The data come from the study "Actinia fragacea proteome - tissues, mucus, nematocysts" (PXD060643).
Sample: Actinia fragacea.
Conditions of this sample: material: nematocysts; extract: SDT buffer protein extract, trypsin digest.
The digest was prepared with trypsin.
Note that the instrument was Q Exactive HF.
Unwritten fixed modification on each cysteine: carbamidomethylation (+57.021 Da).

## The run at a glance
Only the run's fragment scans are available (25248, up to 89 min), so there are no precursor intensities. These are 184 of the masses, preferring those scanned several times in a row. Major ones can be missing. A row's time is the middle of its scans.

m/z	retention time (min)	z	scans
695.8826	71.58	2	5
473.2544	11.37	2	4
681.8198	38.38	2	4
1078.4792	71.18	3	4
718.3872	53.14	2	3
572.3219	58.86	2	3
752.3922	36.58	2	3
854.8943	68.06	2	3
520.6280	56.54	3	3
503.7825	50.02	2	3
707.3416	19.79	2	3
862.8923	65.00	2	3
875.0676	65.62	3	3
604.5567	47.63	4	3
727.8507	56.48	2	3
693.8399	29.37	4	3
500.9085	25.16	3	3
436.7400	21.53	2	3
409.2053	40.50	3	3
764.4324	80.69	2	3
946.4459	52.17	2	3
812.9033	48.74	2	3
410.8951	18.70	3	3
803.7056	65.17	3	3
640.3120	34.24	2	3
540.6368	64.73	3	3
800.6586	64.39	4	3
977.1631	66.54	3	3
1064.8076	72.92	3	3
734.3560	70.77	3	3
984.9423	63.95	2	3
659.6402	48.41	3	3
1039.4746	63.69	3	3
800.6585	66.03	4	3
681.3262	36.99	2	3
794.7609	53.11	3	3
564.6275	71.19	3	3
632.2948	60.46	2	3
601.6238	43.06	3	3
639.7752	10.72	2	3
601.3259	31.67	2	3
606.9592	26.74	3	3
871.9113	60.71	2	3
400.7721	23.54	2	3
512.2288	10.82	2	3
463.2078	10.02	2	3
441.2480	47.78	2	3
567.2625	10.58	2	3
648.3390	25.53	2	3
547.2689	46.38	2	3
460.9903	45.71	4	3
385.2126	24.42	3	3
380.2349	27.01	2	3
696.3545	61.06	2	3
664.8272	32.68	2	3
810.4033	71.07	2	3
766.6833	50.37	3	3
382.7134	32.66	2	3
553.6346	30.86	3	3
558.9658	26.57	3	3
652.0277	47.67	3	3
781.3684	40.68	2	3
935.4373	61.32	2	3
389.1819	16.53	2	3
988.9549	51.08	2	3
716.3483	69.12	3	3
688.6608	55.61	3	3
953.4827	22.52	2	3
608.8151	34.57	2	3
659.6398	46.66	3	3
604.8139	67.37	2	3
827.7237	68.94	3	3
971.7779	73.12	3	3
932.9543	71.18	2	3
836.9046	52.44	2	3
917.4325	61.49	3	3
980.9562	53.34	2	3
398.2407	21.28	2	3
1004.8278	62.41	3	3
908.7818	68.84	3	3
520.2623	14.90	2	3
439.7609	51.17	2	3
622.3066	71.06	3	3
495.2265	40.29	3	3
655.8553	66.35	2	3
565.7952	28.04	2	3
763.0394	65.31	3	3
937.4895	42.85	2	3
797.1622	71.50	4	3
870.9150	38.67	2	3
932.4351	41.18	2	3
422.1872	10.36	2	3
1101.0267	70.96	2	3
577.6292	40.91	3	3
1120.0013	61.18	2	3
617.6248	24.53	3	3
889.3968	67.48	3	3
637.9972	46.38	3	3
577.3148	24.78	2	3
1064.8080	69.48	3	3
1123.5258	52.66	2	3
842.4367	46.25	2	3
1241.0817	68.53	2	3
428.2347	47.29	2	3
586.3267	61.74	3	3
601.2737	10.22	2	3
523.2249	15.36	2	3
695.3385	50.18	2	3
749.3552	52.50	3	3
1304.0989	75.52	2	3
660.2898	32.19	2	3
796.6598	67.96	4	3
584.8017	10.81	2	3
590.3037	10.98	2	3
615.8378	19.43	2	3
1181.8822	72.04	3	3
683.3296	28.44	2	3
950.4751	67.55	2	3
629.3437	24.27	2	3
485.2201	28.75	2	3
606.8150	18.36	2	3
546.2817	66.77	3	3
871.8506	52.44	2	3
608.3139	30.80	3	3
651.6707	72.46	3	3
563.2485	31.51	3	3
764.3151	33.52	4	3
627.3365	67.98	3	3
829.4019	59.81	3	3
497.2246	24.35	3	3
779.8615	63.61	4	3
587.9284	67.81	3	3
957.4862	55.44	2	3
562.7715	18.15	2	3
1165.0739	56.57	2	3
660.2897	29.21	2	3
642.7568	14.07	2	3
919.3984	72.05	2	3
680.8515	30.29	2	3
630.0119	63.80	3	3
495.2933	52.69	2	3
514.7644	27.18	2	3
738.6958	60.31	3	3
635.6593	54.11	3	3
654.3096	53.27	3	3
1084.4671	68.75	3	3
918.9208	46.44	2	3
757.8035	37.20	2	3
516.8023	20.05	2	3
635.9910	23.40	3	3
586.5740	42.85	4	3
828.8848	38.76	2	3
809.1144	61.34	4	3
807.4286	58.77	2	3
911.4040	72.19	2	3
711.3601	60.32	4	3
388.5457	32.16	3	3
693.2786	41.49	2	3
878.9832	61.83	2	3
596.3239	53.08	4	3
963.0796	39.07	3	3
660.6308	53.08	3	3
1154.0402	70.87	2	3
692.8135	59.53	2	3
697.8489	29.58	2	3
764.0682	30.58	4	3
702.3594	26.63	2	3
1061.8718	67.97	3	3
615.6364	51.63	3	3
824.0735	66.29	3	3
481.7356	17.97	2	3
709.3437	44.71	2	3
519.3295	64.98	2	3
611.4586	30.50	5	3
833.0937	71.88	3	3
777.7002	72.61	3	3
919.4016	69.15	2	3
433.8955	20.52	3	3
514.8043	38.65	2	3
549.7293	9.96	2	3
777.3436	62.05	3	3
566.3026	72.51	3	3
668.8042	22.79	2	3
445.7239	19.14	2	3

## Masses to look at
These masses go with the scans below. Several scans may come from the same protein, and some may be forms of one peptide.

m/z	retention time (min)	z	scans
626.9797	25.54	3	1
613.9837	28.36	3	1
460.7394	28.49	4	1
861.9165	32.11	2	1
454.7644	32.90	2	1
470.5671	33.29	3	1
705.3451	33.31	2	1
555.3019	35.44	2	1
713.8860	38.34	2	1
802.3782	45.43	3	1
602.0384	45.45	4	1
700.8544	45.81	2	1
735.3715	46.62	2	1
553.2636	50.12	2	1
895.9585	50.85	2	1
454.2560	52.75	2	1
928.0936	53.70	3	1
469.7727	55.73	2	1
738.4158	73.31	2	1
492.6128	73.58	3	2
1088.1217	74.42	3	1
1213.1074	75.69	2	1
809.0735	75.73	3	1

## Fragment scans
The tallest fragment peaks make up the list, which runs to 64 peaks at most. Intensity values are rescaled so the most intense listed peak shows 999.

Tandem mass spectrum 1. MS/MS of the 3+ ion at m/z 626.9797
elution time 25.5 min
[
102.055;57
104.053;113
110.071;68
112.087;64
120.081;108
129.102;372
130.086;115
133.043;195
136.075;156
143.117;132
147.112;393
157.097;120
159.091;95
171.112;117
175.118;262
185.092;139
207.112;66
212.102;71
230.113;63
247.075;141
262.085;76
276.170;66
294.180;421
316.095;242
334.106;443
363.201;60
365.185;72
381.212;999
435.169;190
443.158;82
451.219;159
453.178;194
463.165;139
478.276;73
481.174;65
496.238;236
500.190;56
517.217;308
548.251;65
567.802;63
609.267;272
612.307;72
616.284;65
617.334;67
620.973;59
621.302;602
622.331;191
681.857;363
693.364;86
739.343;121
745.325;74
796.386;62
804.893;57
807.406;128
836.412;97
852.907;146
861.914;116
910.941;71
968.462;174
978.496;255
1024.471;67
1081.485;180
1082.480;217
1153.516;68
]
Ions assigned: {"imm. E": 102.055, "imm. M": 104.053, "imm. R-NH3": 112.087, "imm. Y": 136.075, "y1": 175.118, "b7 2+": 451.219, "b4-NH3": 500.190, "b4": 517.217, "y9 2+": 567.802, "b5": 616.284, "y5": 617.334, "precursor-H2O 3+": 620.973, "precursor-NH3 3+": 621.302, "y11 2+": 681.857, "b12 2+": 739.343, "b6": 745.325, "y13 2+": 804.893, "b14 2+": 852.907, "y14 2+": 861.914, "y8": 978.496}
Likeliest peptide: RNMDVERPTYTNLNR, probability 99%
Source protein: a variant or close relative of Tubulin alpha chain (LOC116296994, A0A6P8HZX0, Actinia tenebrosa)

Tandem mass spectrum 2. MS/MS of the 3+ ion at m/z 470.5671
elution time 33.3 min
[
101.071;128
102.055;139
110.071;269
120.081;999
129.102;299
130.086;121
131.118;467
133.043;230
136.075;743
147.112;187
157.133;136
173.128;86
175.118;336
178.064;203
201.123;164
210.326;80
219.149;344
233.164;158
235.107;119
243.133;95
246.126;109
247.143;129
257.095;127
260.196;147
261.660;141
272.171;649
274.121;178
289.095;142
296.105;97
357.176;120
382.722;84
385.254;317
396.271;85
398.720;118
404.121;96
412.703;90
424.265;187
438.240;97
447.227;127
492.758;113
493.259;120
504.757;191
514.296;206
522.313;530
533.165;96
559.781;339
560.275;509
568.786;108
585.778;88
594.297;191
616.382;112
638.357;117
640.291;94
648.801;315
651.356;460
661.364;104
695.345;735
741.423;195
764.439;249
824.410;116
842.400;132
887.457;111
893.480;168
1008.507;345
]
Ions assigned: {"imm. Q": 101.071, "imm. E": 102.055, "imm. H": 110.071, "imm. C(cam)": 133.043, "y1": 175.118, "a2": 246.126, "y4 2+": 261.660, "y2": 272.171, "b2": 274.121, "y6 2+": 382.722, "y3": 385.254, "internal CQD": 404.121, "y7-H2O 2+": 438.240, "y8 2+": 504.757, "y4": 522.313, "internal CQDE": 533.165, "y9-H2O 2+": 559.781, "y9-NH3 2+": 560.275, "y9 2+": 568.786, "y10-NH3 2+": 640.291, "y10 2+": 648.801, "y5": 651.356, "y6": 764.439, "y7": 893.480, "y8": 1008.507}
Likeliest peptide: LCQDEIEHLPR, probability 99%
Source protein: Apoptosis inhibitor 5-like (LOC116306819, A0A6P8J5X7, Actinia tenebrosa)

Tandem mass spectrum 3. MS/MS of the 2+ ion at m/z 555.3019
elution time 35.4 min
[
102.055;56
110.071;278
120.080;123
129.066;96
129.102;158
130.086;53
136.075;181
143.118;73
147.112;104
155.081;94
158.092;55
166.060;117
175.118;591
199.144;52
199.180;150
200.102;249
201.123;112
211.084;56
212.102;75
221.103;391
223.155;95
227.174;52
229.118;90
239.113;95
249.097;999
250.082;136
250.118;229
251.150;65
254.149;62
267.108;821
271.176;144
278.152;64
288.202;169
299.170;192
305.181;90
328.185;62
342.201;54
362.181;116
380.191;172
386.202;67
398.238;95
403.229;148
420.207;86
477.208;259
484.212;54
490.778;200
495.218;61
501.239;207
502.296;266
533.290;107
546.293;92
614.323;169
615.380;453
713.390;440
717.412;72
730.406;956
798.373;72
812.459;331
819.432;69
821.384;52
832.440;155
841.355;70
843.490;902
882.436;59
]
Ions assigned: {"a1": 102.055, "imm. H": 110.071, "y1-NH3": 158.092, "y1": 175.118, "internal ID-CO": 201.123, "internal HI-CO": 223.155, "internal ID": 229.118, "a2": 239.113, "b2-H2O": 249.097, "internal HI": 251.150, "b2": 267.108, "internal DIV": 328.185, "internal IDI": 342.201, "b3-H2O": 362.181, "b3": 380.191, "y3-NH3": 386.202, "y3": 403.229, "b4-H2O": 477.208, "y8 2+": 490.778, "b4": 495.218, "y4": 502.296, "precursor-H2O 2+": 546.293, "y5": 615.380, "y6": 730.406, "y7": 843.490}
Likeliest peptide: EHIDIVLDR, probability 98%
Source protein: a variant or close relative of Tubulin alpha chain (LOC116296994, A0A6P8HZX0, Actinia tenebrosa)

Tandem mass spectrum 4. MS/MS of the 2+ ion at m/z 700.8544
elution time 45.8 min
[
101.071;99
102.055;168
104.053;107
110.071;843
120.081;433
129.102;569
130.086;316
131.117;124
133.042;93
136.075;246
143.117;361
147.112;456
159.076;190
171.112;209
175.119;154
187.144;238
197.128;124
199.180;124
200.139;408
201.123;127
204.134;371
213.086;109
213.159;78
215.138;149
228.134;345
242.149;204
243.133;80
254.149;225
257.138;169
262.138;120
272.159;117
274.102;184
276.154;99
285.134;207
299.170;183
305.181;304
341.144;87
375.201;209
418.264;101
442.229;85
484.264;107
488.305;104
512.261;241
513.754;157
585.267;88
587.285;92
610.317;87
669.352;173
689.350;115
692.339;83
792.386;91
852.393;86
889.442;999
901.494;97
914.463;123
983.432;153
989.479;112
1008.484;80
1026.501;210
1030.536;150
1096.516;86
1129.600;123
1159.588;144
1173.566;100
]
Ions assigned: {"imm. Q": 101.071, "imm. M": 104.053, "imm. H": 110.071, "imm. F": 120.081, "y1-H2O": 129.102, "y1-NH3": 130.086, "y1": 147.112, "internal TG": 159.076, "internal LT-CO": 187.144, "internal LT-H2O": 197.128, "a2": 200.139, "y2": 204.134, "internal PD": 213.086, "internal LT": 215.138, "b2": 228.134, "internal LTG-H2O": 254.149, "internal FH-CO": 257.138, "internal LTG": 272.159, "internal FH": 285.134, "y3": 305.181, "internal PDQ": 341.144, "b3": 375.201, "y4": 418.264, "a4": 484.264, "b4": 512.261, "y9 2+": 513.754, "internal PDQML": 585.267, "y10 2+": 587.285, "precursor-NH3 2+": 692.339, "y7": 792.386, "b7": 852.393, "y8": 889.442, "b8": 983.432, "y9-H2O": 1008.484, "y9": 1026.501, "b9": 1096.516, "y10": 1173.566}
Likeliest peptide: NLFHPDQMLTGK, probability 99%
Source protein: a variant or close relative of Tubulin alpha chain (LOC116296994, A0A6P8HZX0, Actinia tenebrosa)

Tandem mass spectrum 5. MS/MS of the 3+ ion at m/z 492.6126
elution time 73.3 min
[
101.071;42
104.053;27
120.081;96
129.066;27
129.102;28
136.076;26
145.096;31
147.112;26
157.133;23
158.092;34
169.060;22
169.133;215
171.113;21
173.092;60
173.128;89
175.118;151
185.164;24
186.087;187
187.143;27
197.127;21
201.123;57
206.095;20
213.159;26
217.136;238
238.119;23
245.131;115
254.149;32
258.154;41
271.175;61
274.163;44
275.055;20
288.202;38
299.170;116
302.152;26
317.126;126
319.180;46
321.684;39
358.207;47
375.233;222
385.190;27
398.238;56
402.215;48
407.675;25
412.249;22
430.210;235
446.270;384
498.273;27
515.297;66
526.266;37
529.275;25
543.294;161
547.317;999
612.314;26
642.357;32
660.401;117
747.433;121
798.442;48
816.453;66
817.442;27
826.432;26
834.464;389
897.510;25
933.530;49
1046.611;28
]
Ions assigned: {"imm. Q": 101.071, "imm. M": 104.053, "internal TA-CO": 145.096, "y1-NH3": 158.092, "internal TA": 173.092, "internal SI-CO": 173.128, "y1": 175.118, "internal IV-CO": 185.164, "internal GQ": 186.087, "internal SI": 201.123, "internal IV": 213.159, "a2": 217.136, "b2": 245.131, "y2-NH3": 271.175, "y5 2+": 274.163, "y2": 288.202, "internal GQI": 299.170, "b3": 302.152, "internal MGQ": 317.126, "y3-NH3": 358.207, "y3": 375.233, "internal GQIV": 398.238, "a4": 402.215, "b4": 430.210, "y4": 446.270, "y10-NH3 2+": 515.297, "b5-NH3": 526.266, "b5": 543.294, "y5": 547.317, "b6": 642.357, "y6": 660.401, "y7": 747.433, "y8-H2O": 816.453, "y8-NH3": 817.442, "y8": 834.464, "y9": 933.530, "y10": 1046.611}
Likeliest peptide: LMGQIVSSITASLR, probability 99%
Source protein: a variant or close relative of Tubulin alpha chain (LOC116296994, A0A6P8HZX0, Actinia tenebrosa)

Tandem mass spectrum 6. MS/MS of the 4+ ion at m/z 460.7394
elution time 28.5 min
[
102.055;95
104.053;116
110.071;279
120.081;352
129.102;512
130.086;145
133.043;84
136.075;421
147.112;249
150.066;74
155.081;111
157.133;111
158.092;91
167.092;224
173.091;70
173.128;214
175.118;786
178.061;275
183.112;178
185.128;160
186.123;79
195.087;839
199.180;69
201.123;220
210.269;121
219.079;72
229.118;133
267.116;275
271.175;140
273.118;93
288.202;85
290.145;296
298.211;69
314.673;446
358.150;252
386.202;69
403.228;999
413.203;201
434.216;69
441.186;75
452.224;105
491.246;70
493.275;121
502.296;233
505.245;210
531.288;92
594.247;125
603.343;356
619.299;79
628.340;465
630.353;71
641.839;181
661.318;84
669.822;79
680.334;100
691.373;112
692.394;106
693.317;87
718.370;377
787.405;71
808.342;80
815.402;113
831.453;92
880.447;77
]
Ions assigned: {"imm. E": 102.055, "imm. H": 110.071, "imm. Y": 136.075, "y1-NH3": 158.092, "a2": 167.092, "internal TV-CO": 173.128, "y1": 175.118, "internal TV-H2O": 183.112, "internal GK": 186.123, "b2": 195.087, "internal TV": 201.123, "internal ID": 229.118, "y2-NH3": 273.118, "y2": 290.145, "b3": 358.150, "y3-NH3": 386.202, "y3": 403.228, "b11 3+": 413.203, "b4-H2O": 441.186, "internal GKEH": 452.224, "y4": 502.296, "b9 2+": 505.245, "y5": 603.343, "b11 2+": 619.299, "y11 2+": 641.839, "b12 2+": 669.822, "y12 2+": 691.373, "y6": 718.370, "y7": 831.453}
Likeliest peptide: GHYTVGKEHIDTVLDR, probability 99%
Source protein: a variant or close relative of Tubulin alpha chain (LOC116296994, A0A6P8HZX0, Actinia tenebrosa)

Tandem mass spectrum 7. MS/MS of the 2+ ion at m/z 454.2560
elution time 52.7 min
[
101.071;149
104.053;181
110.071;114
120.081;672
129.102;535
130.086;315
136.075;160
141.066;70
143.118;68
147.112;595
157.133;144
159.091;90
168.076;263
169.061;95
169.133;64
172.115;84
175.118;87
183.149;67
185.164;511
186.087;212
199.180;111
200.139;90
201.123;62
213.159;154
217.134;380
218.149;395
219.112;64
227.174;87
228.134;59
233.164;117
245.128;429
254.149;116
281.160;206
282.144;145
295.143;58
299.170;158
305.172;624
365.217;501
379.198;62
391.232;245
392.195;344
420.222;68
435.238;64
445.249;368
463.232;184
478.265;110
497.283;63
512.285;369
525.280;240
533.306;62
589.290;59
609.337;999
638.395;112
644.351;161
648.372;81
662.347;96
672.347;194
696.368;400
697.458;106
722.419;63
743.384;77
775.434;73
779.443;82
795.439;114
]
Ions assigned: {"a1": 101.071, "imm. F": 120.081, "y1-H2O": 129.102, "y1-NH3": 130.086, "y1": 147.112, "b2-H2O": 168.076, "b2-NH3": 169.061, "b2": 186.087, "y2-H2O": 200.139, "y2-NH3": 201.123, "internal PF-CO": 217.134, "y2": 218.149, "internal FA": 219.112, "internal PF": 245.128, "b3-H2O": 281.160, "b3-NH3": 282.144, "internal FF": 295.143, "b3": 299.170, "y5 2+": 305.172, "y3": 365.217, "b4-NH3": 379.198, "internal PFF": 392.195, "precursor-H2O 2+": 445.249, "internal PFFA": 463.232, "y4": 512.285, "b5-H2O": 525.280, "y5": 609.337, "b6-H2O": 672.347, "y6": 722.419, "b7-H2O": 743.384, "y7": 779.443}
Likeliest peptide: QGLPFFAK, probability 99%
Source protein: Apoptosis inhibitor 5-like (LOC116306819, A0A6P8J5X7, Actinia tenebrosa)

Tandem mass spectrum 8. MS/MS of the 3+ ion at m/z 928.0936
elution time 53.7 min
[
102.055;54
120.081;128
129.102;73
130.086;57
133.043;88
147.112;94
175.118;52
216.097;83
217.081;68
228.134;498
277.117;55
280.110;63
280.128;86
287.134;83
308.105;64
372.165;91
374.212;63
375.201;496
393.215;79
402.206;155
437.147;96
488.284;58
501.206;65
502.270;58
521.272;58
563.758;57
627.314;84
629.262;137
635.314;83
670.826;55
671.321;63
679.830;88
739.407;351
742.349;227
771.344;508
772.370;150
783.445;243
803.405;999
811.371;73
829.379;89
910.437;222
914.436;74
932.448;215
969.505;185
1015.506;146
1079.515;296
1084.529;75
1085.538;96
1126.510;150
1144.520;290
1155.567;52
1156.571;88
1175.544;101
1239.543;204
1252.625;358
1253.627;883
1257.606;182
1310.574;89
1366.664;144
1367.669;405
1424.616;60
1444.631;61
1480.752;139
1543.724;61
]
Ions assigned: {"imm. E": 102.055, "imm. F": 120.081, "y1-H2O": 129.102, "y1-NH3": 130.086, "imm. C(cam)": 133.043, "y1": 147.112, "internal TN": 216.097, "internal SE": 217.081, "internal FE": 277.117, "internal CF-CO": 280.110, "internal TNA": 287.134, "internal CF": 308.105, "b3": 372.165, "y3": 393.215, "y7 2+": 402.206, "internal CFE": 437.147, "b4": 501.206, "y4": 521.272, "b10-H2O 2+": 563.758, "b5": 629.262, "y5": 635.314, "b12-H2O 2+": 670.826, "b12-NH3 2+": 671.321, "b12 2+": 679.830, "y7-CH4SO": 739.407, "b6": 742.349, "b14 2+": 772.370, "y7": 803.405, "b7-H2O": 811.371, "b7": 829.379, "b8-H2O": 910.437, "y8-H2O": 914.436, "y8": 932.448, "y9": 1079.515, "b10-H2O": 1126.510, "b10": 1144.520, "y10-CH4SO": 1175.544, "y10": 1239.543, "b11": 1257.606, "y11": 1310.574, "y12": 1424.616, "b14": 1543.724}
Likeliest peptide: AYHEQLSVSEITNACFEPANQM[+15.9949]VK, probability 90%
Source protein: a variant or close relative of Tubulin alpha chain (LOC116296994, A0A6P8HZX0, Actinia tenebrosa)
Apparently also in the isolation window: VQFINPADGEPAIQGAAR, 2+, precursor 927.48. Ions: y1 175.118, b2 228.134, y4 374.212, b3 375.201, b4 488.284, y5 502.270, y8 783.445, y10 969.505, y11 1084.529, y12 1155.567, y13 1252.625, y14 1366.664

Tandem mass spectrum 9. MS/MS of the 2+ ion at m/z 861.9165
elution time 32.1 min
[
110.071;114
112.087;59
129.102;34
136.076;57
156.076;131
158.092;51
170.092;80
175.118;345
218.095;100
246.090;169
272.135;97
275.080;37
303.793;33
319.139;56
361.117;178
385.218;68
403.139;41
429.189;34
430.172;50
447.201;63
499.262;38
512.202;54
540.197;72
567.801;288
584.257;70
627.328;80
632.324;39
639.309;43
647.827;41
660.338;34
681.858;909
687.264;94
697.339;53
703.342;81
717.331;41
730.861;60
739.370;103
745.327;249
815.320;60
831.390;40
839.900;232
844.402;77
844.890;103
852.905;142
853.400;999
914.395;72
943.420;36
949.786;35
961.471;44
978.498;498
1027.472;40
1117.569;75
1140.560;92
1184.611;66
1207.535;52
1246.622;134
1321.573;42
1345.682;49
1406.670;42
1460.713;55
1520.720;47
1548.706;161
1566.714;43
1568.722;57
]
Compared with scan 1, the neutral mass is about 156.10 Da lighter. Shared peaks include scan 1's y1, y8, y9 2+ and y11 2+. Moved by the same mass: scan 1's b4 to 361.117 (b3 here).
Ions assigned: {"imm. R-NH3": 112.087, "imm. Y": 136.076, "y1-NH3": 158.092, "y1": 175.118, "a2": 218.095, "b2": 246.090, "y2-NH3": 272.135, "b3": 361.117, "y3-NH3": 385.218, "y4-NH3": 499.262, "y9 2+": 567.801, "y10 2+": 632.324, "y11 2+": 681.858, "a6": 717.331, "y12-NH3 2+": 730.861, "y12 2+": 739.370, "b6": 745.327, "precursor-H2O 2+": 852.905, "precursor-NH3 2+": 853.400, "b8": 943.420, "y8-NH3": 961.471, "y8": 978.498, "y9-NH3": 1117.569, "b10": 1207.535, "y10-NH3": 1246.622, "b11": 1321.573, "y11-NH3": 1345.682, "y12-NH3": 1460.713, "a13": 1520.720, "b13": 1548.706}
Likeliest peptide: NMDVERPTYTNLNR, probability 99%
Source protein: a variant or close relative of Tubulin alpha chain (LOC116296994, A0A6P8HZX0, Actinia tenebrosa)

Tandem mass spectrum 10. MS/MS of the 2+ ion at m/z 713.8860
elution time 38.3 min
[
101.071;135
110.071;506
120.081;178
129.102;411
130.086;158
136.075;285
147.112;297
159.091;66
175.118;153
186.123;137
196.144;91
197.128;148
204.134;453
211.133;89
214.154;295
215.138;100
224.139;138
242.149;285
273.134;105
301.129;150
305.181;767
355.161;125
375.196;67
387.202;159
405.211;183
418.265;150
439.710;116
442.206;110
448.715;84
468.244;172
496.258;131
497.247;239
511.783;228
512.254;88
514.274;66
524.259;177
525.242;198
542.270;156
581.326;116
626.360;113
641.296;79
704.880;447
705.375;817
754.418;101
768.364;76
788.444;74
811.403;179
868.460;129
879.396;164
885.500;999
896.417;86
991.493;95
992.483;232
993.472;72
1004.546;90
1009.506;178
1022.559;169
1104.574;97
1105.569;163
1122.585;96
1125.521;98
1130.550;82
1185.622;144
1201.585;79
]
Ions assigned: {"a1": 101.071, "imm. H": 110.071, "y1-H2O": 129.102, "y1-NH3": 130.086, "imm. Y": 136.075, "y1": 147.112, "y2-H2O": 186.123, "internal IT-H2O": 197.128, "y2": 204.134, "a2": 214.154, "internal IT": 215.138, "b2-H2O": 224.139, "b2": 242.149, "internal YH-CO": 273.134, "internal YH": 301.129, "y3": 305.181, "internal PEQ": 355.161, "b3-H2O": 387.202, "b3": 405.211, "y4": 418.265, "b7-H2O 2+": 439.710, "b7 2+": 448.715, "internal PEQL": 468.244, "y9 2+": 511.783, "a4": 514.274, "b4-H2O": 524.259, "b4-NH3": 525.242, "b4": 542.270, "internal PEQLI": 581.326, "precursor-H2O 2+": 704.880, "precursor-NH3 2+": 705.375, "b6": 768.364, "y7": 788.444, "b7-NH3": 879.396, "y8": 885.500, "b7": 896.417, "b8-H2O": 991.493, "b8-NH3": 992.483, "y9-H2O": 1004.546, "b8": 1009.506, "y9": 1022.559, "b9-H2O": 1104.574, "b9-NH3": 1105.569, "b9": 1122.585, "y10": 1185.622}
Likeliest peptide: QLYHPEQLITGK, probability 99%
Source protein: a variant or close relative of Tubulin alpha chain (LOC116296994, A0A6P8HZX0, Actinia tenebrosa)

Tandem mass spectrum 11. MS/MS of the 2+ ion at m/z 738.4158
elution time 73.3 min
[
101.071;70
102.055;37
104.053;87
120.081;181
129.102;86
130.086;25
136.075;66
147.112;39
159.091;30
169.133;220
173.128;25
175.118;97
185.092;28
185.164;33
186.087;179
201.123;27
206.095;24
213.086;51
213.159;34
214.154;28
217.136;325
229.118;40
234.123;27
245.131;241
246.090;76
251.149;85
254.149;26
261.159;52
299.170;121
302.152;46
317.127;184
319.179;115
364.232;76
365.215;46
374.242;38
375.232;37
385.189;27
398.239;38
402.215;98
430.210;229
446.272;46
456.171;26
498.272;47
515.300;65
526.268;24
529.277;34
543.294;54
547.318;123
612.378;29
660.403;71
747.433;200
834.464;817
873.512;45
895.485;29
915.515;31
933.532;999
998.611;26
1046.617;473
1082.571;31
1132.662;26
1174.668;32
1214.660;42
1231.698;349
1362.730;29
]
Same neutral mass as scan 5, at another charge and at about the same time. The peaks in common include scan 5's y3, y4, y5, y6, y7, y8, y9 and y10.
Ions assigned: {"imm. Q": 101.071, "imm. M": 104.053, "internal SI-CO": 173.128, "y1": 175.118, "internal IV-CO": 185.164, "internal GQ": 186.087, "internal SI": 201.123, "internal IV": 213.159, "a2": 217.136, "b2": 245.131, "internal GQI": 299.170, "b3": 302.152, "internal MGQ": 317.127, "y7-H2O 2+": 365.215, "y3": 375.232, "internal GQIV": 398.239, "a4": 402.215, "b4": 430.210, "y4": 446.272, "y10-NH3 2+": 515.300, "b5-NH3": 526.268, "b5": 543.294, "y5": 547.318, "y6": 660.403, "y7": 747.433, "y8": 834.464, "y9-H2O": 915.515, "y9": 933.532, "y10": 1046.617, "y11": 1174.668, "y12-NH3": 1214.660, "y12": 1231.698, "y13": 1362.730}
Likeliest peptide: LMGQIVSSITASLR, probability 99%
Source protein: a variant or close relative of Tubulin alpha chain (LOC116296994, A0A6P8HZX0, Actinia tenebrosa)

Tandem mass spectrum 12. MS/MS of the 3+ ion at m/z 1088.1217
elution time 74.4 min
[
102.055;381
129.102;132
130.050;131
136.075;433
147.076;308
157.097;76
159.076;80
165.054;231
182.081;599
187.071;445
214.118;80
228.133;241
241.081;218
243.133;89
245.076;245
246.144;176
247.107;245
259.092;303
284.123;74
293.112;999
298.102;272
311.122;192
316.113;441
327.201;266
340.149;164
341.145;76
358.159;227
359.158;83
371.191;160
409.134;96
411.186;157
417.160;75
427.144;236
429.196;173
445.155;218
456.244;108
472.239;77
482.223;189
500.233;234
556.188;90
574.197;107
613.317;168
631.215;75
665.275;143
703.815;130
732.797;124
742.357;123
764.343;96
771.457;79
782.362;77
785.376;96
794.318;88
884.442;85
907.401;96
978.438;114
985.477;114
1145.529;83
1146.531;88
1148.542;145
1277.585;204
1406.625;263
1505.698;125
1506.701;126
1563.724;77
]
Ions assigned: {"a1": 102.055, "internal VG-CO": 129.102, "imm. Y": 136.075, "internal VG": 157.097, "internal EG-CO": 159.076, "y1": 182.081, "internal EG": 187.071, "internal EE-H2O": 241.081, "internal LE": 243.133, "b2": 245.076, "internal EE": 259.092, "y2-H2O": 293.112, "internal EGE-H2O": 298.102, "y2": 311.122, "internal EGE": 316.113, "b3-H2O": 340.149, "b3": 358.159, "internal DLAA": 371.191, "b4-H2O": 411.186, "b4": 429.196, "internal EGEE": 445.155, "a5": 472.239, "b5-H2O": 482.223, "b5": 500.233, "b6": 613.317, "b12 2+": 703.815, "b7": 742.357, "b9": 985.477, "b10": 1148.542, "b11": 1277.585, "b12": 1406.625, "b13": 1505.698, "b13 iso1": 1506.701}
Likeliest peptide: EDLAALEKDYEEVGVDSIDDEGEDEGEEY, probability 90%
Source protein: a variant or close relative of Tubulin alpha chain (LOC116296994, A0A6P8HZX0, Actinia tenebrosa)

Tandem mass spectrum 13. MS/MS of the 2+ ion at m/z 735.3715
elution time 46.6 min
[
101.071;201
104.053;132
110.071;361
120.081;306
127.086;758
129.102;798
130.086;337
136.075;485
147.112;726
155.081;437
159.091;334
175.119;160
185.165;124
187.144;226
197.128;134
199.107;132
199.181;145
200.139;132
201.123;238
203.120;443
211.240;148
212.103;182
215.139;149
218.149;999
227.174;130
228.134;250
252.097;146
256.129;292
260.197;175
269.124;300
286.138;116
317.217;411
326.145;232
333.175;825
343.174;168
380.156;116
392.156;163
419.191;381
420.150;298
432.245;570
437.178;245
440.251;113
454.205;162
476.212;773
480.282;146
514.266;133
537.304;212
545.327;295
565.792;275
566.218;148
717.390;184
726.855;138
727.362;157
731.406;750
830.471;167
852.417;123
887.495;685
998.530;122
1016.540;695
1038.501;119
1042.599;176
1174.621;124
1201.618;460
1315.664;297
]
Ions assigned: {"imm. Q": 101.071, "a2": 127.086, "y1-H2O": 129.102, "y1-NH3": 130.086, "y1": 147.112, "b2": 155.081, "imm. W": 159.091, "y2-H2O": 200.139, "y2-NH3": 201.123, "internal PN": 212.103, "y2": 218.149, "b3-NH3": 252.097, "b3": 269.124, "internal EGV": 286.138, "b4": 326.145, "y3": 333.175, "internal GVW": 343.174, "y4": 432.245, "b5-NH3": 437.178, "b5": 454.205, "internal WIVD": 514.266, "y5": 545.327, "b6-NH3": 566.218, "precursor-NH3 2+": 726.855, "precursor-NH3 2+ iso1": 727.362, "y6": 731.406, "y7": 830.471, "y8": 887.495, "y9-H2O": 998.530, "y9": 1016.540, "b10": 1038.501, "y11": 1201.618, "y12": 1315.664}
Likeliest peptide: GPNGQEGVWIVDAK, probability 99%
Source protein: Sterol carrier protein 2 (LOC116302758, A0A6P8IMF4, Actinia tenebrosa)

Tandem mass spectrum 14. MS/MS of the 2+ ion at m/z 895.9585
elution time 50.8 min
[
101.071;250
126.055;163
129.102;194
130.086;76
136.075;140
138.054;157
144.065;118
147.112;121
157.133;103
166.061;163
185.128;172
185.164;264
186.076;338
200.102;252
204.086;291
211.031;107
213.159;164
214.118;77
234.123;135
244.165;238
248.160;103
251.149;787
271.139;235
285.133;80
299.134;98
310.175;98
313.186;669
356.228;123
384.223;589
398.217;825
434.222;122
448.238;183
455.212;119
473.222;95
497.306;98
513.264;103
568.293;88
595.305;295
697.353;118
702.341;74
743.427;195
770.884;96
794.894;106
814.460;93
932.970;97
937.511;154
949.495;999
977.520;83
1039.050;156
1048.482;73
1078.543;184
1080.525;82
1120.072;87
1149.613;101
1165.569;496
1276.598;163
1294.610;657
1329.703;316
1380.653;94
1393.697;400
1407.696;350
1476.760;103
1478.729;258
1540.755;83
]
Ions assigned: {"y1-H2O": 129.102, "y1-NH3": 130.086, "imm. Y": 136.075, "y1": 147.112, "b2": 251.149, "b3": 398.217, "y4": 434.222, "y13 2+": 697.353, "y7": 743.427, "y14 2+": 770.884, "y8": 814.460, "y9": 977.520, "b9": 1048.482, "y11": 1149.613, "y13-CH4SO": 1329.703, "y13": 1393.697, "y14-CH4SO": 1476.760, "y14": 1540.755}
Likeliest peptide: IHFPM[+15.9949]ATYAPVISAEK, probability 99%
Source protein: a variant or close relative of Tubulin alpha chain (LOC116296994, A0A6P8HZX0, Actinia tenebrosa)

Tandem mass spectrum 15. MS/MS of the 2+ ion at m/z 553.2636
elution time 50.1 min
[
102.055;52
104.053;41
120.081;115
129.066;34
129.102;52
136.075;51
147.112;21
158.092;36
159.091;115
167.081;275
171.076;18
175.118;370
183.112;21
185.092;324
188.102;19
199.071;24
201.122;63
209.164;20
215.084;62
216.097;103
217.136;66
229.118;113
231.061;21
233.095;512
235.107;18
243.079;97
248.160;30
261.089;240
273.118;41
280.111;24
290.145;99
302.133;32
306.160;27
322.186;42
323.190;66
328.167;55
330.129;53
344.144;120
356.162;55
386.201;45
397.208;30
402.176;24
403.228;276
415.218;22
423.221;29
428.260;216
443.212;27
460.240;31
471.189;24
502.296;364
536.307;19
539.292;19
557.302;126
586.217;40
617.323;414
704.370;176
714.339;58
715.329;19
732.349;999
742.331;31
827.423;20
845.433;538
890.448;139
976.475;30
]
Ions assigned: {"a1": 102.055, "imm. M": 104.053, "y1-NH3": 158.092, "y1": 175.118, "internal ID-CO": 201.122, "internal ID": 229.118, "internal DN[+0.9840]": 231.061, "a2": 233.095, "b2-H2O": 243.079, "b2": 261.089, "y2-NH3": 273.118, "y2": 290.145, "internal DN[+0.9840]V": 330.129, "internal IDN[+0.9840]": 344.144, "b3-H2O": 356.162, "y3-NH3": 386.201, "y3": 403.228, "y7 2+": 423.221, "internal IDN[+0.9840]V": 443.212, "b4-H2O": 471.189, "y4": 502.296, "b5-H2O": 586.217, "y5": 617.323, "y6-H2O": 714.339, "y6-NH3": 715.329, "y6": 732.349, "y7-H2O": 827.423, "y7": 845.433, "y8": 976.475}
Likeliest peptide: EMIDN[+0.9840]VLDR, probability 99%
Source protein: a variant or close relative of Tubulin alpha chain (LOC116296994, A0A6P8HZX0, Actinia tenebrosa)

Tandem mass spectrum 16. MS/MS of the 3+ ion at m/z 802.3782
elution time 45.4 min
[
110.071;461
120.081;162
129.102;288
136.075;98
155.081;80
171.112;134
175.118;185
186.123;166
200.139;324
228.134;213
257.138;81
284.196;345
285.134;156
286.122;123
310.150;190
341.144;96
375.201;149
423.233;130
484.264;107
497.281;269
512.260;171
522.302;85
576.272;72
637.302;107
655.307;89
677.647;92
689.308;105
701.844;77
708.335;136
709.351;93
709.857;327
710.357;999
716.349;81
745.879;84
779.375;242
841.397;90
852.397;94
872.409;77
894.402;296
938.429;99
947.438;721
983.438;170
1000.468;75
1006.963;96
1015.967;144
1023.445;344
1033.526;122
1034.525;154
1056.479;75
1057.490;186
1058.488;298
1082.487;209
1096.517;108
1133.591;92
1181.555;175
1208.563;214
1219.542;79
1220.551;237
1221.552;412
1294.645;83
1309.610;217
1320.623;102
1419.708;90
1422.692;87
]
Relative to scan 4, the neutral mass is about 1004.42 Da heavier. The peaks in common include that scan's b2, b3, b4, b7, b8 and b9. Shifted by that mass, divided by the ion's charge: that scan's y2 to 1208.563 (y11 here), y3 to 1309.610 (y12 here), y4 to 1422.692 (y13 here), y9 2+ to 1015.967 (y18 2+ here).
Ions assigned: {"imm. H": 110.071, "imm. F": 120.081, "imm. Y": 136.075, "y1": 175.118, "internal GK": 186.123, "a2": 200.139, "b2": 228.134, "internal FH-CO": 257.138, "internal FH": 285.134, "internal PDQ": 341.144, "b3": 375.201, "a4": 484.264, "b4": 512.260, "y10 2+": 576.272, "y5": 637.302, "y12 2+": 655.307, "y18 3+": 677.647, "y6": 708.335, "y7": 779.375, "y15 2+": 841.397, "b7": 852.397, "y8": 894.402, "y17-H2O 2+": 938.429, "y17 2+": 947.438, "b8": 983.438, "y18-H2O 2+": 1006.963, "y18 2+": 1015.967, "y9": 1023.445, "b9": 1096.517, "y11": 1208.563, "y12": 1309.610, "y13": 1422.692}
Likeliest peptide: NLFHPDQMLTGKEDAANNYAR, probability 99%
Source protein: a variant or close relative of Tubulin alpha chain (LOC116296994, A0A6P8HZX0, Actinia tenebrosa)
Apparently also in the isolation window: VALVYGQMNEPPGAR, 2+, precursor 801.41. Ions: b2 171.112, b3 284.196, y5 497.281, y10 1056.479, y11 1219.542

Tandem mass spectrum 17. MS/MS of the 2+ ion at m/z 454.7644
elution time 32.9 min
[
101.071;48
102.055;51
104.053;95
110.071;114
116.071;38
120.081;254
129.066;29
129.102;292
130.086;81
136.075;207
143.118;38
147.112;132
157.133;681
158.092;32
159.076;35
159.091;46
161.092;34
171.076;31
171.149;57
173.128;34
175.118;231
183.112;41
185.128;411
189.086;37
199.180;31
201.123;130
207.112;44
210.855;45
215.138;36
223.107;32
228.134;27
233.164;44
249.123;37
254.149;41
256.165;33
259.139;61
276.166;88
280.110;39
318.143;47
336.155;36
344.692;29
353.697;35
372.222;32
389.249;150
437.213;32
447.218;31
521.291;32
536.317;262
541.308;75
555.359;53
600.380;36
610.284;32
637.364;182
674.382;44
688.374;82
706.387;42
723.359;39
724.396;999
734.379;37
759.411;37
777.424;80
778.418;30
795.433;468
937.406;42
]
Ions assigned: {"imm. F": 120.081, "a2": 157.133, "y1-NH3": 158.092, "internal AS": 159.076, "internal ST-CO": 161.092, "internal ST-H2O": 171.076, "y1": 175.118, "b2": 185.128, "internal ST": 189.086, "internal IT": 215.138, "internal TF": 249.123, "b3-H2O": 254.149, "y2-NH3": 259.139, "y2": 276.166, "internal STF-H2O": 318.143, "internal STF": 336.155, "y6-H2O 2+": 353.697, "y3-NH3": 372.222, "y3": 389.249, "y4": 536.317, "y5": 637.364, "y6-H2O": 706.387, "y6": 724.396, "y7-H2O": 777.424, "y7": 795.433}
Likeliest peptide: LASTFITR, probability 99%
Source protein: Apoptosis inhibitor 5-like (LOC116306819, A0A6P8J5X7, Actinia tenebrosa)

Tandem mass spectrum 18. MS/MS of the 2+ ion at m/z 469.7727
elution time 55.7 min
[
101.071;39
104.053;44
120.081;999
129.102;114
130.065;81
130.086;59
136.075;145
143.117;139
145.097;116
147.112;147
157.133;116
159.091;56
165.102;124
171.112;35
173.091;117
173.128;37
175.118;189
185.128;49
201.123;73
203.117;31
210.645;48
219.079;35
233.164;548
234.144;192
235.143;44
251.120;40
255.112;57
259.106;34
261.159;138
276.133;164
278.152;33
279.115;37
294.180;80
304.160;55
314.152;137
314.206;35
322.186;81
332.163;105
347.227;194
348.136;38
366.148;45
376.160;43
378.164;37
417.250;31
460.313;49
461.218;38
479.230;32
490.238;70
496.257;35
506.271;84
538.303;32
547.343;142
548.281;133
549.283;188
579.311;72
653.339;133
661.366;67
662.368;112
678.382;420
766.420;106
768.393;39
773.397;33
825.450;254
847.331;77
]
Ions assigned: {"imm. M": 104.053, "imm. F": 120.081, "y1-H2O": 129.102, "y1-NH3": 130.086, "y1": 147.112, "internal SI-CO": 173.128, "internal SI": 201.123, "internal MS": 219.079, "a2": 233.164, "y2": 234.144, "internal FM-CO": 251.120, "b2": 261.159, "internal FM": 279.115, "internal MSI-H2O": 314.152, "internal SIL": 314.206, "internal MSI": 332.163, "y3": 347.227, "internal FMS-H2O": 348.136, "internal FMS": 366.148, "y4": 460.313, "b4-H2O": 461.218, "b4": 479.230, "y5": 547.343, "y6": 678.382, "y7": 825.450}
Likeliest peptide: IFMSILSK, probability 99%
Source protein: Apoptosis inhibitor 5-like (LOC116306819, A0A6P8J5X7, Actinia tenebrosa)

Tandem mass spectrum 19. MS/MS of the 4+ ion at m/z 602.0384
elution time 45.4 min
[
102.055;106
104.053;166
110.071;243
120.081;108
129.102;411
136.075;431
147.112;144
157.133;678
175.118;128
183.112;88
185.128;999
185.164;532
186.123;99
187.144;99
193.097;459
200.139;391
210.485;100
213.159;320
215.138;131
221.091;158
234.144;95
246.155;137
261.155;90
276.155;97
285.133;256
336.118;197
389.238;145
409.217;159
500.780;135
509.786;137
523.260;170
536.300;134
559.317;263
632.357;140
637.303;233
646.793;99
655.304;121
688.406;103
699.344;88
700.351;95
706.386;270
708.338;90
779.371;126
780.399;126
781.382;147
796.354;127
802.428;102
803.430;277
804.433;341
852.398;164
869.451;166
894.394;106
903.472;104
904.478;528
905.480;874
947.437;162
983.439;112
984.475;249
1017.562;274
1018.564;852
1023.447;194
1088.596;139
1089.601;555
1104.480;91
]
Same neutral mass as scan 16, at another charge and at about the same time. Recurring here: scan 16's y1, y5, y6, y7, y8, y9, y12 2+ and y17 2+.
Ions assigned: {"imm. E": 102.055, "imm. M": 104.053, "imm. H": 110.071, "imm. F": 120.081, "imm. Y": 136.075, "y1": 175.118, "a2": 200.139, "y2": 246.155, "y3": 409.217, "y4": 523.260, "y5": 637.303, "y12-NH3 2+": 646.793, "y12 2+": 655.304, "y6": 708.338, "y7": 779.371, "b7": 852.398, "y8": 894.394, "y17 2+": 947.437, "b8": 983.439, "y9": 1023.447}
Likeliest peptide: NLFHPDQMLTGKEDAANNYAR, probability 99%
Source protein: a variant or close relative of Tubulin alpha chain (LOC116296994, A0A6P8HZX0, Actinia tenebrosa)

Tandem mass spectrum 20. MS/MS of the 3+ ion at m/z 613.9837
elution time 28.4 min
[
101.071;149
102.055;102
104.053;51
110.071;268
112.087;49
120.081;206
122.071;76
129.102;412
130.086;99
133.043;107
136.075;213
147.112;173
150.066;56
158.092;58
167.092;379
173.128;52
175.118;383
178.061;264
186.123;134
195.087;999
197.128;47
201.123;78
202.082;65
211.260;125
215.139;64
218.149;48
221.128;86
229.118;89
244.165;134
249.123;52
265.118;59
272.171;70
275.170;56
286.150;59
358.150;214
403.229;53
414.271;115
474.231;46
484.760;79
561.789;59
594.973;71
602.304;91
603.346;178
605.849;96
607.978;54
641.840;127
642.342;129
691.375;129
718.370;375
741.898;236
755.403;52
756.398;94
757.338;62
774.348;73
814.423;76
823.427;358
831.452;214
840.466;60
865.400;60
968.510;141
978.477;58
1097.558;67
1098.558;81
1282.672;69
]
Same neutral mass as scan 6, in a different charge state and at about the same time. Recurring here: that scan's b3, y1, y3, y5, y6, y7, y11 2+ and y12 2+.
Ions assigned: {"imm. E": 102.055, "imm. H": 110.071, "imm. R-NH3": 112.087, "imm. Y": 136.075, "y1-NH3": 158.092, "a2": 167.092, "internal TV-CO": 173.128, "y1": 175.118, "internal GK": 186.123, "b2": 195.087, "internal TV": 201.123, "internal ID": 229.118, "internal YT": 265.118, "b3": 358.150, "y3": 403.229, "y8 2+": 484.760, "b10 2+": 561.789, "y15 3+": 594.973, "y5": 603.346, "precursor-H2O 3+": 607.978, "y11 2+": 641.840, "y11 2+ iso1": 642.342, "y12 2+": 691.375, "y6": 718.370, "y13 2+": 741.898, "y7-NH3": 814.423, "y14 2+": 823.427, "y7": 831.452, "y8": 968.510, "y9": 1097.558, "y9 iso1": 1098.558, "y11": 1282.672}
Likeliest peptide: GHYTVGKEHIDTVLDR, probability 99%
Source protein: a variant or close relative of Tubulin alpha chain (LOC116296994, A0A6P8HZX0, Actinia tenebrosa)

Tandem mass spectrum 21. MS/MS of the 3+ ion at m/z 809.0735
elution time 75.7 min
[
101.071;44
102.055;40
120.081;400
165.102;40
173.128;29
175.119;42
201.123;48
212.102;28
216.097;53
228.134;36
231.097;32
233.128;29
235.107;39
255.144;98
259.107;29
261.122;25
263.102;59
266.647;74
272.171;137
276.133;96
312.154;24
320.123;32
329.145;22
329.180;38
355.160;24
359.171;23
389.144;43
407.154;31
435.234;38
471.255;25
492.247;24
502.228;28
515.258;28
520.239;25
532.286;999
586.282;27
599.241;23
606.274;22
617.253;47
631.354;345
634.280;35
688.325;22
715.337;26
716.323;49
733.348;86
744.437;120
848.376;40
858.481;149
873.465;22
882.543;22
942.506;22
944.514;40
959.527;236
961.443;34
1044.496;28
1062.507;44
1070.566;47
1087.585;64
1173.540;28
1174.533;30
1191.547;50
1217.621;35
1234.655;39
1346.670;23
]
Ions assigned: {"imm. Q": 101.071, "imm. E": 102.055, "imm. F": 120.081, "internal SL-CO": 173.128, "y1": 175.119, "internal SL": 201.123, "internal TN": 216.097, "internal LN": 228.134, "internal TE": 231.097, "internal PY-CO": 233.128, "a2": 235.107, "y2-NH3": 255.144, "internal PY": 261.122, "b2": 263.102, "y4 2+": 266.647, "y2": 272.171, "internal FQ": 276.133, "b3": 320.123, "internal NVD": 329.145, "internal TNL": 329.180, "b4-H2O": 389.144, "b4": 407.154, "y3": 435.234, "a5": 492.247, "b5-H2O": 502.228, "y4-NH3": 515.258, "b5": 520.239, "y4": 532.286, "b6-NH3": 617.253, "y5": 631.354, "b6": 634.280, "b7-H2O": 715.337, "b7-NH3": 716.323, "b7": 733.348, "y6": 744.437, "b8": 848.376, "y7": 858.481, "y8-NH3": 942.506, "y8": 959.527, "b10-H2O": 1044.496, "b10": 1062.507, "y9-NH3": 1070.566, "y9": 1087.585, "b11-H2O": 1173.540, "b11-NH3": 1174.533, "b11": 1191.547, "y10-NH3": 1217.621, "y10": 1234.655, "y11-NH3": 1346.670}
Likeliest peptide: FDGSLNVDLTEFQTNLVPYPR, probability 99%
Source protein: a variant or close relative of Tubulin alpha chain (LOC116296994, A0A6P8HZX0, Actinia tenebrosa)

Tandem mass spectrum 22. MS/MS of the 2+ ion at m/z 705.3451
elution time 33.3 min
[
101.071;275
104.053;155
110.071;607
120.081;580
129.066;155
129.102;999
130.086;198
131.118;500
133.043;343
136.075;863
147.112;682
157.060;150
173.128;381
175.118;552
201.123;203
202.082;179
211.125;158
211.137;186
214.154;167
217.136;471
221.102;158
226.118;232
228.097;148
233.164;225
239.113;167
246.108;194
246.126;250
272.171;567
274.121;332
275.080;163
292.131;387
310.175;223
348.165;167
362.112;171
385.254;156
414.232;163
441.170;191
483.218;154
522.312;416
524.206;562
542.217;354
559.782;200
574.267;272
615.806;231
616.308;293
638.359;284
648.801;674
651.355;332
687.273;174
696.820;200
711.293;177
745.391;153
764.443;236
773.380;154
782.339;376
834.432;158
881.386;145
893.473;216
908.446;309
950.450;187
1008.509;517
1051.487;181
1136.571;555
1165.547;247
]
The same neutral mass as scan 2, in a different charge state and at about the same time. Shared peaks include scan 2's y2, y3, y4, y5, y6, y7, y8 and y10 2+.
Ions assigned: {"imm. Q": 101.071, "imm. H": 110.071, "imm. C(cam)": 133.043, "y1": 175.118, "a2": 246.126, "y2": 272.171, "b2": 274.121, "y3": 385.254, "y4": 522.312, "y9-H2O 2+": 559.782, "y10 2+": 648.801, "y5": 651.355, "y6": 764.443, "y7": 893.473, "y8": 1008.509, "y9": 1136.571}
Likeliest peptide: LCQDEIEHLPR, probability 99%
Source protein: Apoptosis inhibitor 5-like (LOC116306819, A0A6P8J5X7, Actinia tenebrosa)

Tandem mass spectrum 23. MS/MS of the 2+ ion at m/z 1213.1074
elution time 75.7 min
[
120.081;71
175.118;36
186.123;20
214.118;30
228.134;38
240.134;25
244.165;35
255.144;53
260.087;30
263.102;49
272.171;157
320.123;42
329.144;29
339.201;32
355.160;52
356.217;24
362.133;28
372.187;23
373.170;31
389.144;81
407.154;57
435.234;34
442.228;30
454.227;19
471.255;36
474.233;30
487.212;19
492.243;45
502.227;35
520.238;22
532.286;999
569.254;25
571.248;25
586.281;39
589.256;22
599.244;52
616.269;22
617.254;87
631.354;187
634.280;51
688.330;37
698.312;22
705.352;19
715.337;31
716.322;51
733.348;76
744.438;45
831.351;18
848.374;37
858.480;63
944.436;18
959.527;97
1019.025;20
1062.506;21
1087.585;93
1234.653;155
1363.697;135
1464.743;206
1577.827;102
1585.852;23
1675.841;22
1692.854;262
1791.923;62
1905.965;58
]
The same neutral mass as scan 21, in a different charge state and at about the same time. Shared peaks include scan 21's y3, y4, y5, y6, y7, y8, y9 and y10.
Ions assigned: {"imm. F": 120.081, "y1": 175.118, "internal NV-CO": 186.123, "internal NV": 214.118, "internal LN": 228.134, "y2-NH3": 255.144, "internal DGS": 260.087, "b2": 263.102, "y2": 272.171, "b3": 320.123, "internal NVD": 329.144, "internal GSLN": 372.187, "internal DGSL": 373.170, "b4-H2O": 389.144, "b4": 407.154, "y3": 435.234, "internal LNVD": 442.228, "a5": 492.243, "b5-H2O": 502.227, "b5": 520.238, "y4": 532.286, "b6-H2O": 616.269, "b6-NH3": 617.254, "y5": 631.354, "b6": 634.280, "a7": 705.352, "b7-H2O": 715.337, "b7-NH3": 716.322, "b7": 733.348, "y6": 744.438, "b8-NH3": 831.351, "b8": 848.374, "y7": 858.480, "b9-NH3": 944.436, "y8": 959.527, "b10": 1062.506, "y9": 1087.585, "y10": 1234.653, "y11": 1363.697, "y12": 1464.743, "y13": 1577.827, "y14-NH3": 1675.841, "y14": 1692.854, "y15": 1791.923, "y16": 1905.965}
Likeliest peptide: FDGSLNVDLTEFQTNLVPYPR, probability 99%
Source protein: a variant or close relative of Tubulin alpha chain (LOC116296994, A0A6P8HZX0, Actinia tenebrosa)

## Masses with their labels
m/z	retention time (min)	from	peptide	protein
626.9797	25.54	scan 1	RNMDVERPTYTNLNR	a variant or close relative of Tubulin alpha chain (A0A6P8HZX0)
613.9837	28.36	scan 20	GHYTVGKEHIDTVLDR	a variant or close relative of Tubulin alpha chain (A0A6P8HZX0)
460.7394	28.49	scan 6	GHYTVGKEHIDTVLDR	a variant or close relative of Tubulin alpha chain (A0A6P8HZX0)
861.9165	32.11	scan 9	NMDVERPTYTNLNR	a variant or close relative of Tubulin alpha chain (A0A6P8HZX0)
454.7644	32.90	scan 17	LASTFITR	Apoptosis inhibitor 5-like (A0A6P8J5X7)
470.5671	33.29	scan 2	LCQDEIEHLPR	Apoptosis inhibitor 5-like (A0A6P8J5X7)
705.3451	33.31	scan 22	LCQDEIEHLPR	Apoptosis inhibitor 5-like (A0A6P8J5X7)
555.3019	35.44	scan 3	EHIDIVLDR	a variant or close relative of Tubulin alpha chain (A0A6P8HZX0)
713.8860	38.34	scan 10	QLYHPEQLITGK	a variant or close relative of Tubulin alpha chain (A0A6P8HZX0)
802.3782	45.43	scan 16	NLFHPDQMLTGKEDAANNYAR	a variant or close relative of Tubulin alpha chain (A0A6P8HZX0)
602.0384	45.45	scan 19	NLFHPDQMLTGKEDAANNYAR	a variant or close relative of Tubulin alpha chain (A0A6P8HZX0)
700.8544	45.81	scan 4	NLFHPDQMLTGK	a variant or close relative of Tubulin alpha chain (A0A6P8HZX0)
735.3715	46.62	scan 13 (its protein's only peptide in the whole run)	GPNGQEGVWIVDAK	Sterol carrier protein 2 (A0A6P8IMF4) (rests on one peptide)
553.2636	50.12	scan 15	EMIDN[+0.9840]VLDR	a variant or close relative of Tubulin alpha chain (A0A6P8HZX0)
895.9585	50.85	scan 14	IHFPM[+15.9949]ATYAPVISAEK	a variant or close relative of Tubulin alpha chain (A0A6P8HZX0)
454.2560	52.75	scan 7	QGLPFFAK	Apoptosis inhibitor 5-like (A0A6P8J5X7)
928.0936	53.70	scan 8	AYHEQLSVSEITNACFEPANQM[+15.9949]VK	a variant or close relative of Tubulin alpha chain (A0A6P8HZX0)
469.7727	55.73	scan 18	IFMSILSK	Apoptosis inhibitor 5-like (A0A6P8J5X7)
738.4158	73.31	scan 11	LMGQIVSSITASLR	a variant or close relative of Tubulin alpha chain (A0A6P8HZX0)
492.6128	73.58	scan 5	LMGQIVSSITASLR	a variant or close relative of Tubulin alpha chain (A0A6P8HZX0)
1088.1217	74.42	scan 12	EDLAALEKDYEEVGVDSIDDEGEDEGEEY	a variant or close relative of Tubulin alpha chain (A0A6P8HZX0)
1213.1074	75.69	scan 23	FDGSLNVDLTEFQTNLVPYPR	a variant or close relative of Tubulin alpha chain (A0A6P8HZX0)
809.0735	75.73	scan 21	FDGSLNVDLTEFQTNLVPYPR	a variant or close relative of Tubulin alpha chain (A0A6P8HZX0)

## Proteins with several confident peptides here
- Scans 1, 3, 4, 5, 6, 8, 9, 10, 11, 12, 14, 15, 16, 19, 20, 21 and 23: 13 peptides of Tubulin alpha chain (LOC116296994, A0A6P8HZX0, Actinia tenebrosa) or of its close relatives.
- Scans 2, 7, 17, 18 and 22: 4 peptides of Apoptosis inhibitor 5-like (LOC116306819, A0A6P8J5X7, Actinia tenebrosa). These scans cover residues 44-51, 89-99, 197-204 and 246-253 of its 547 residues.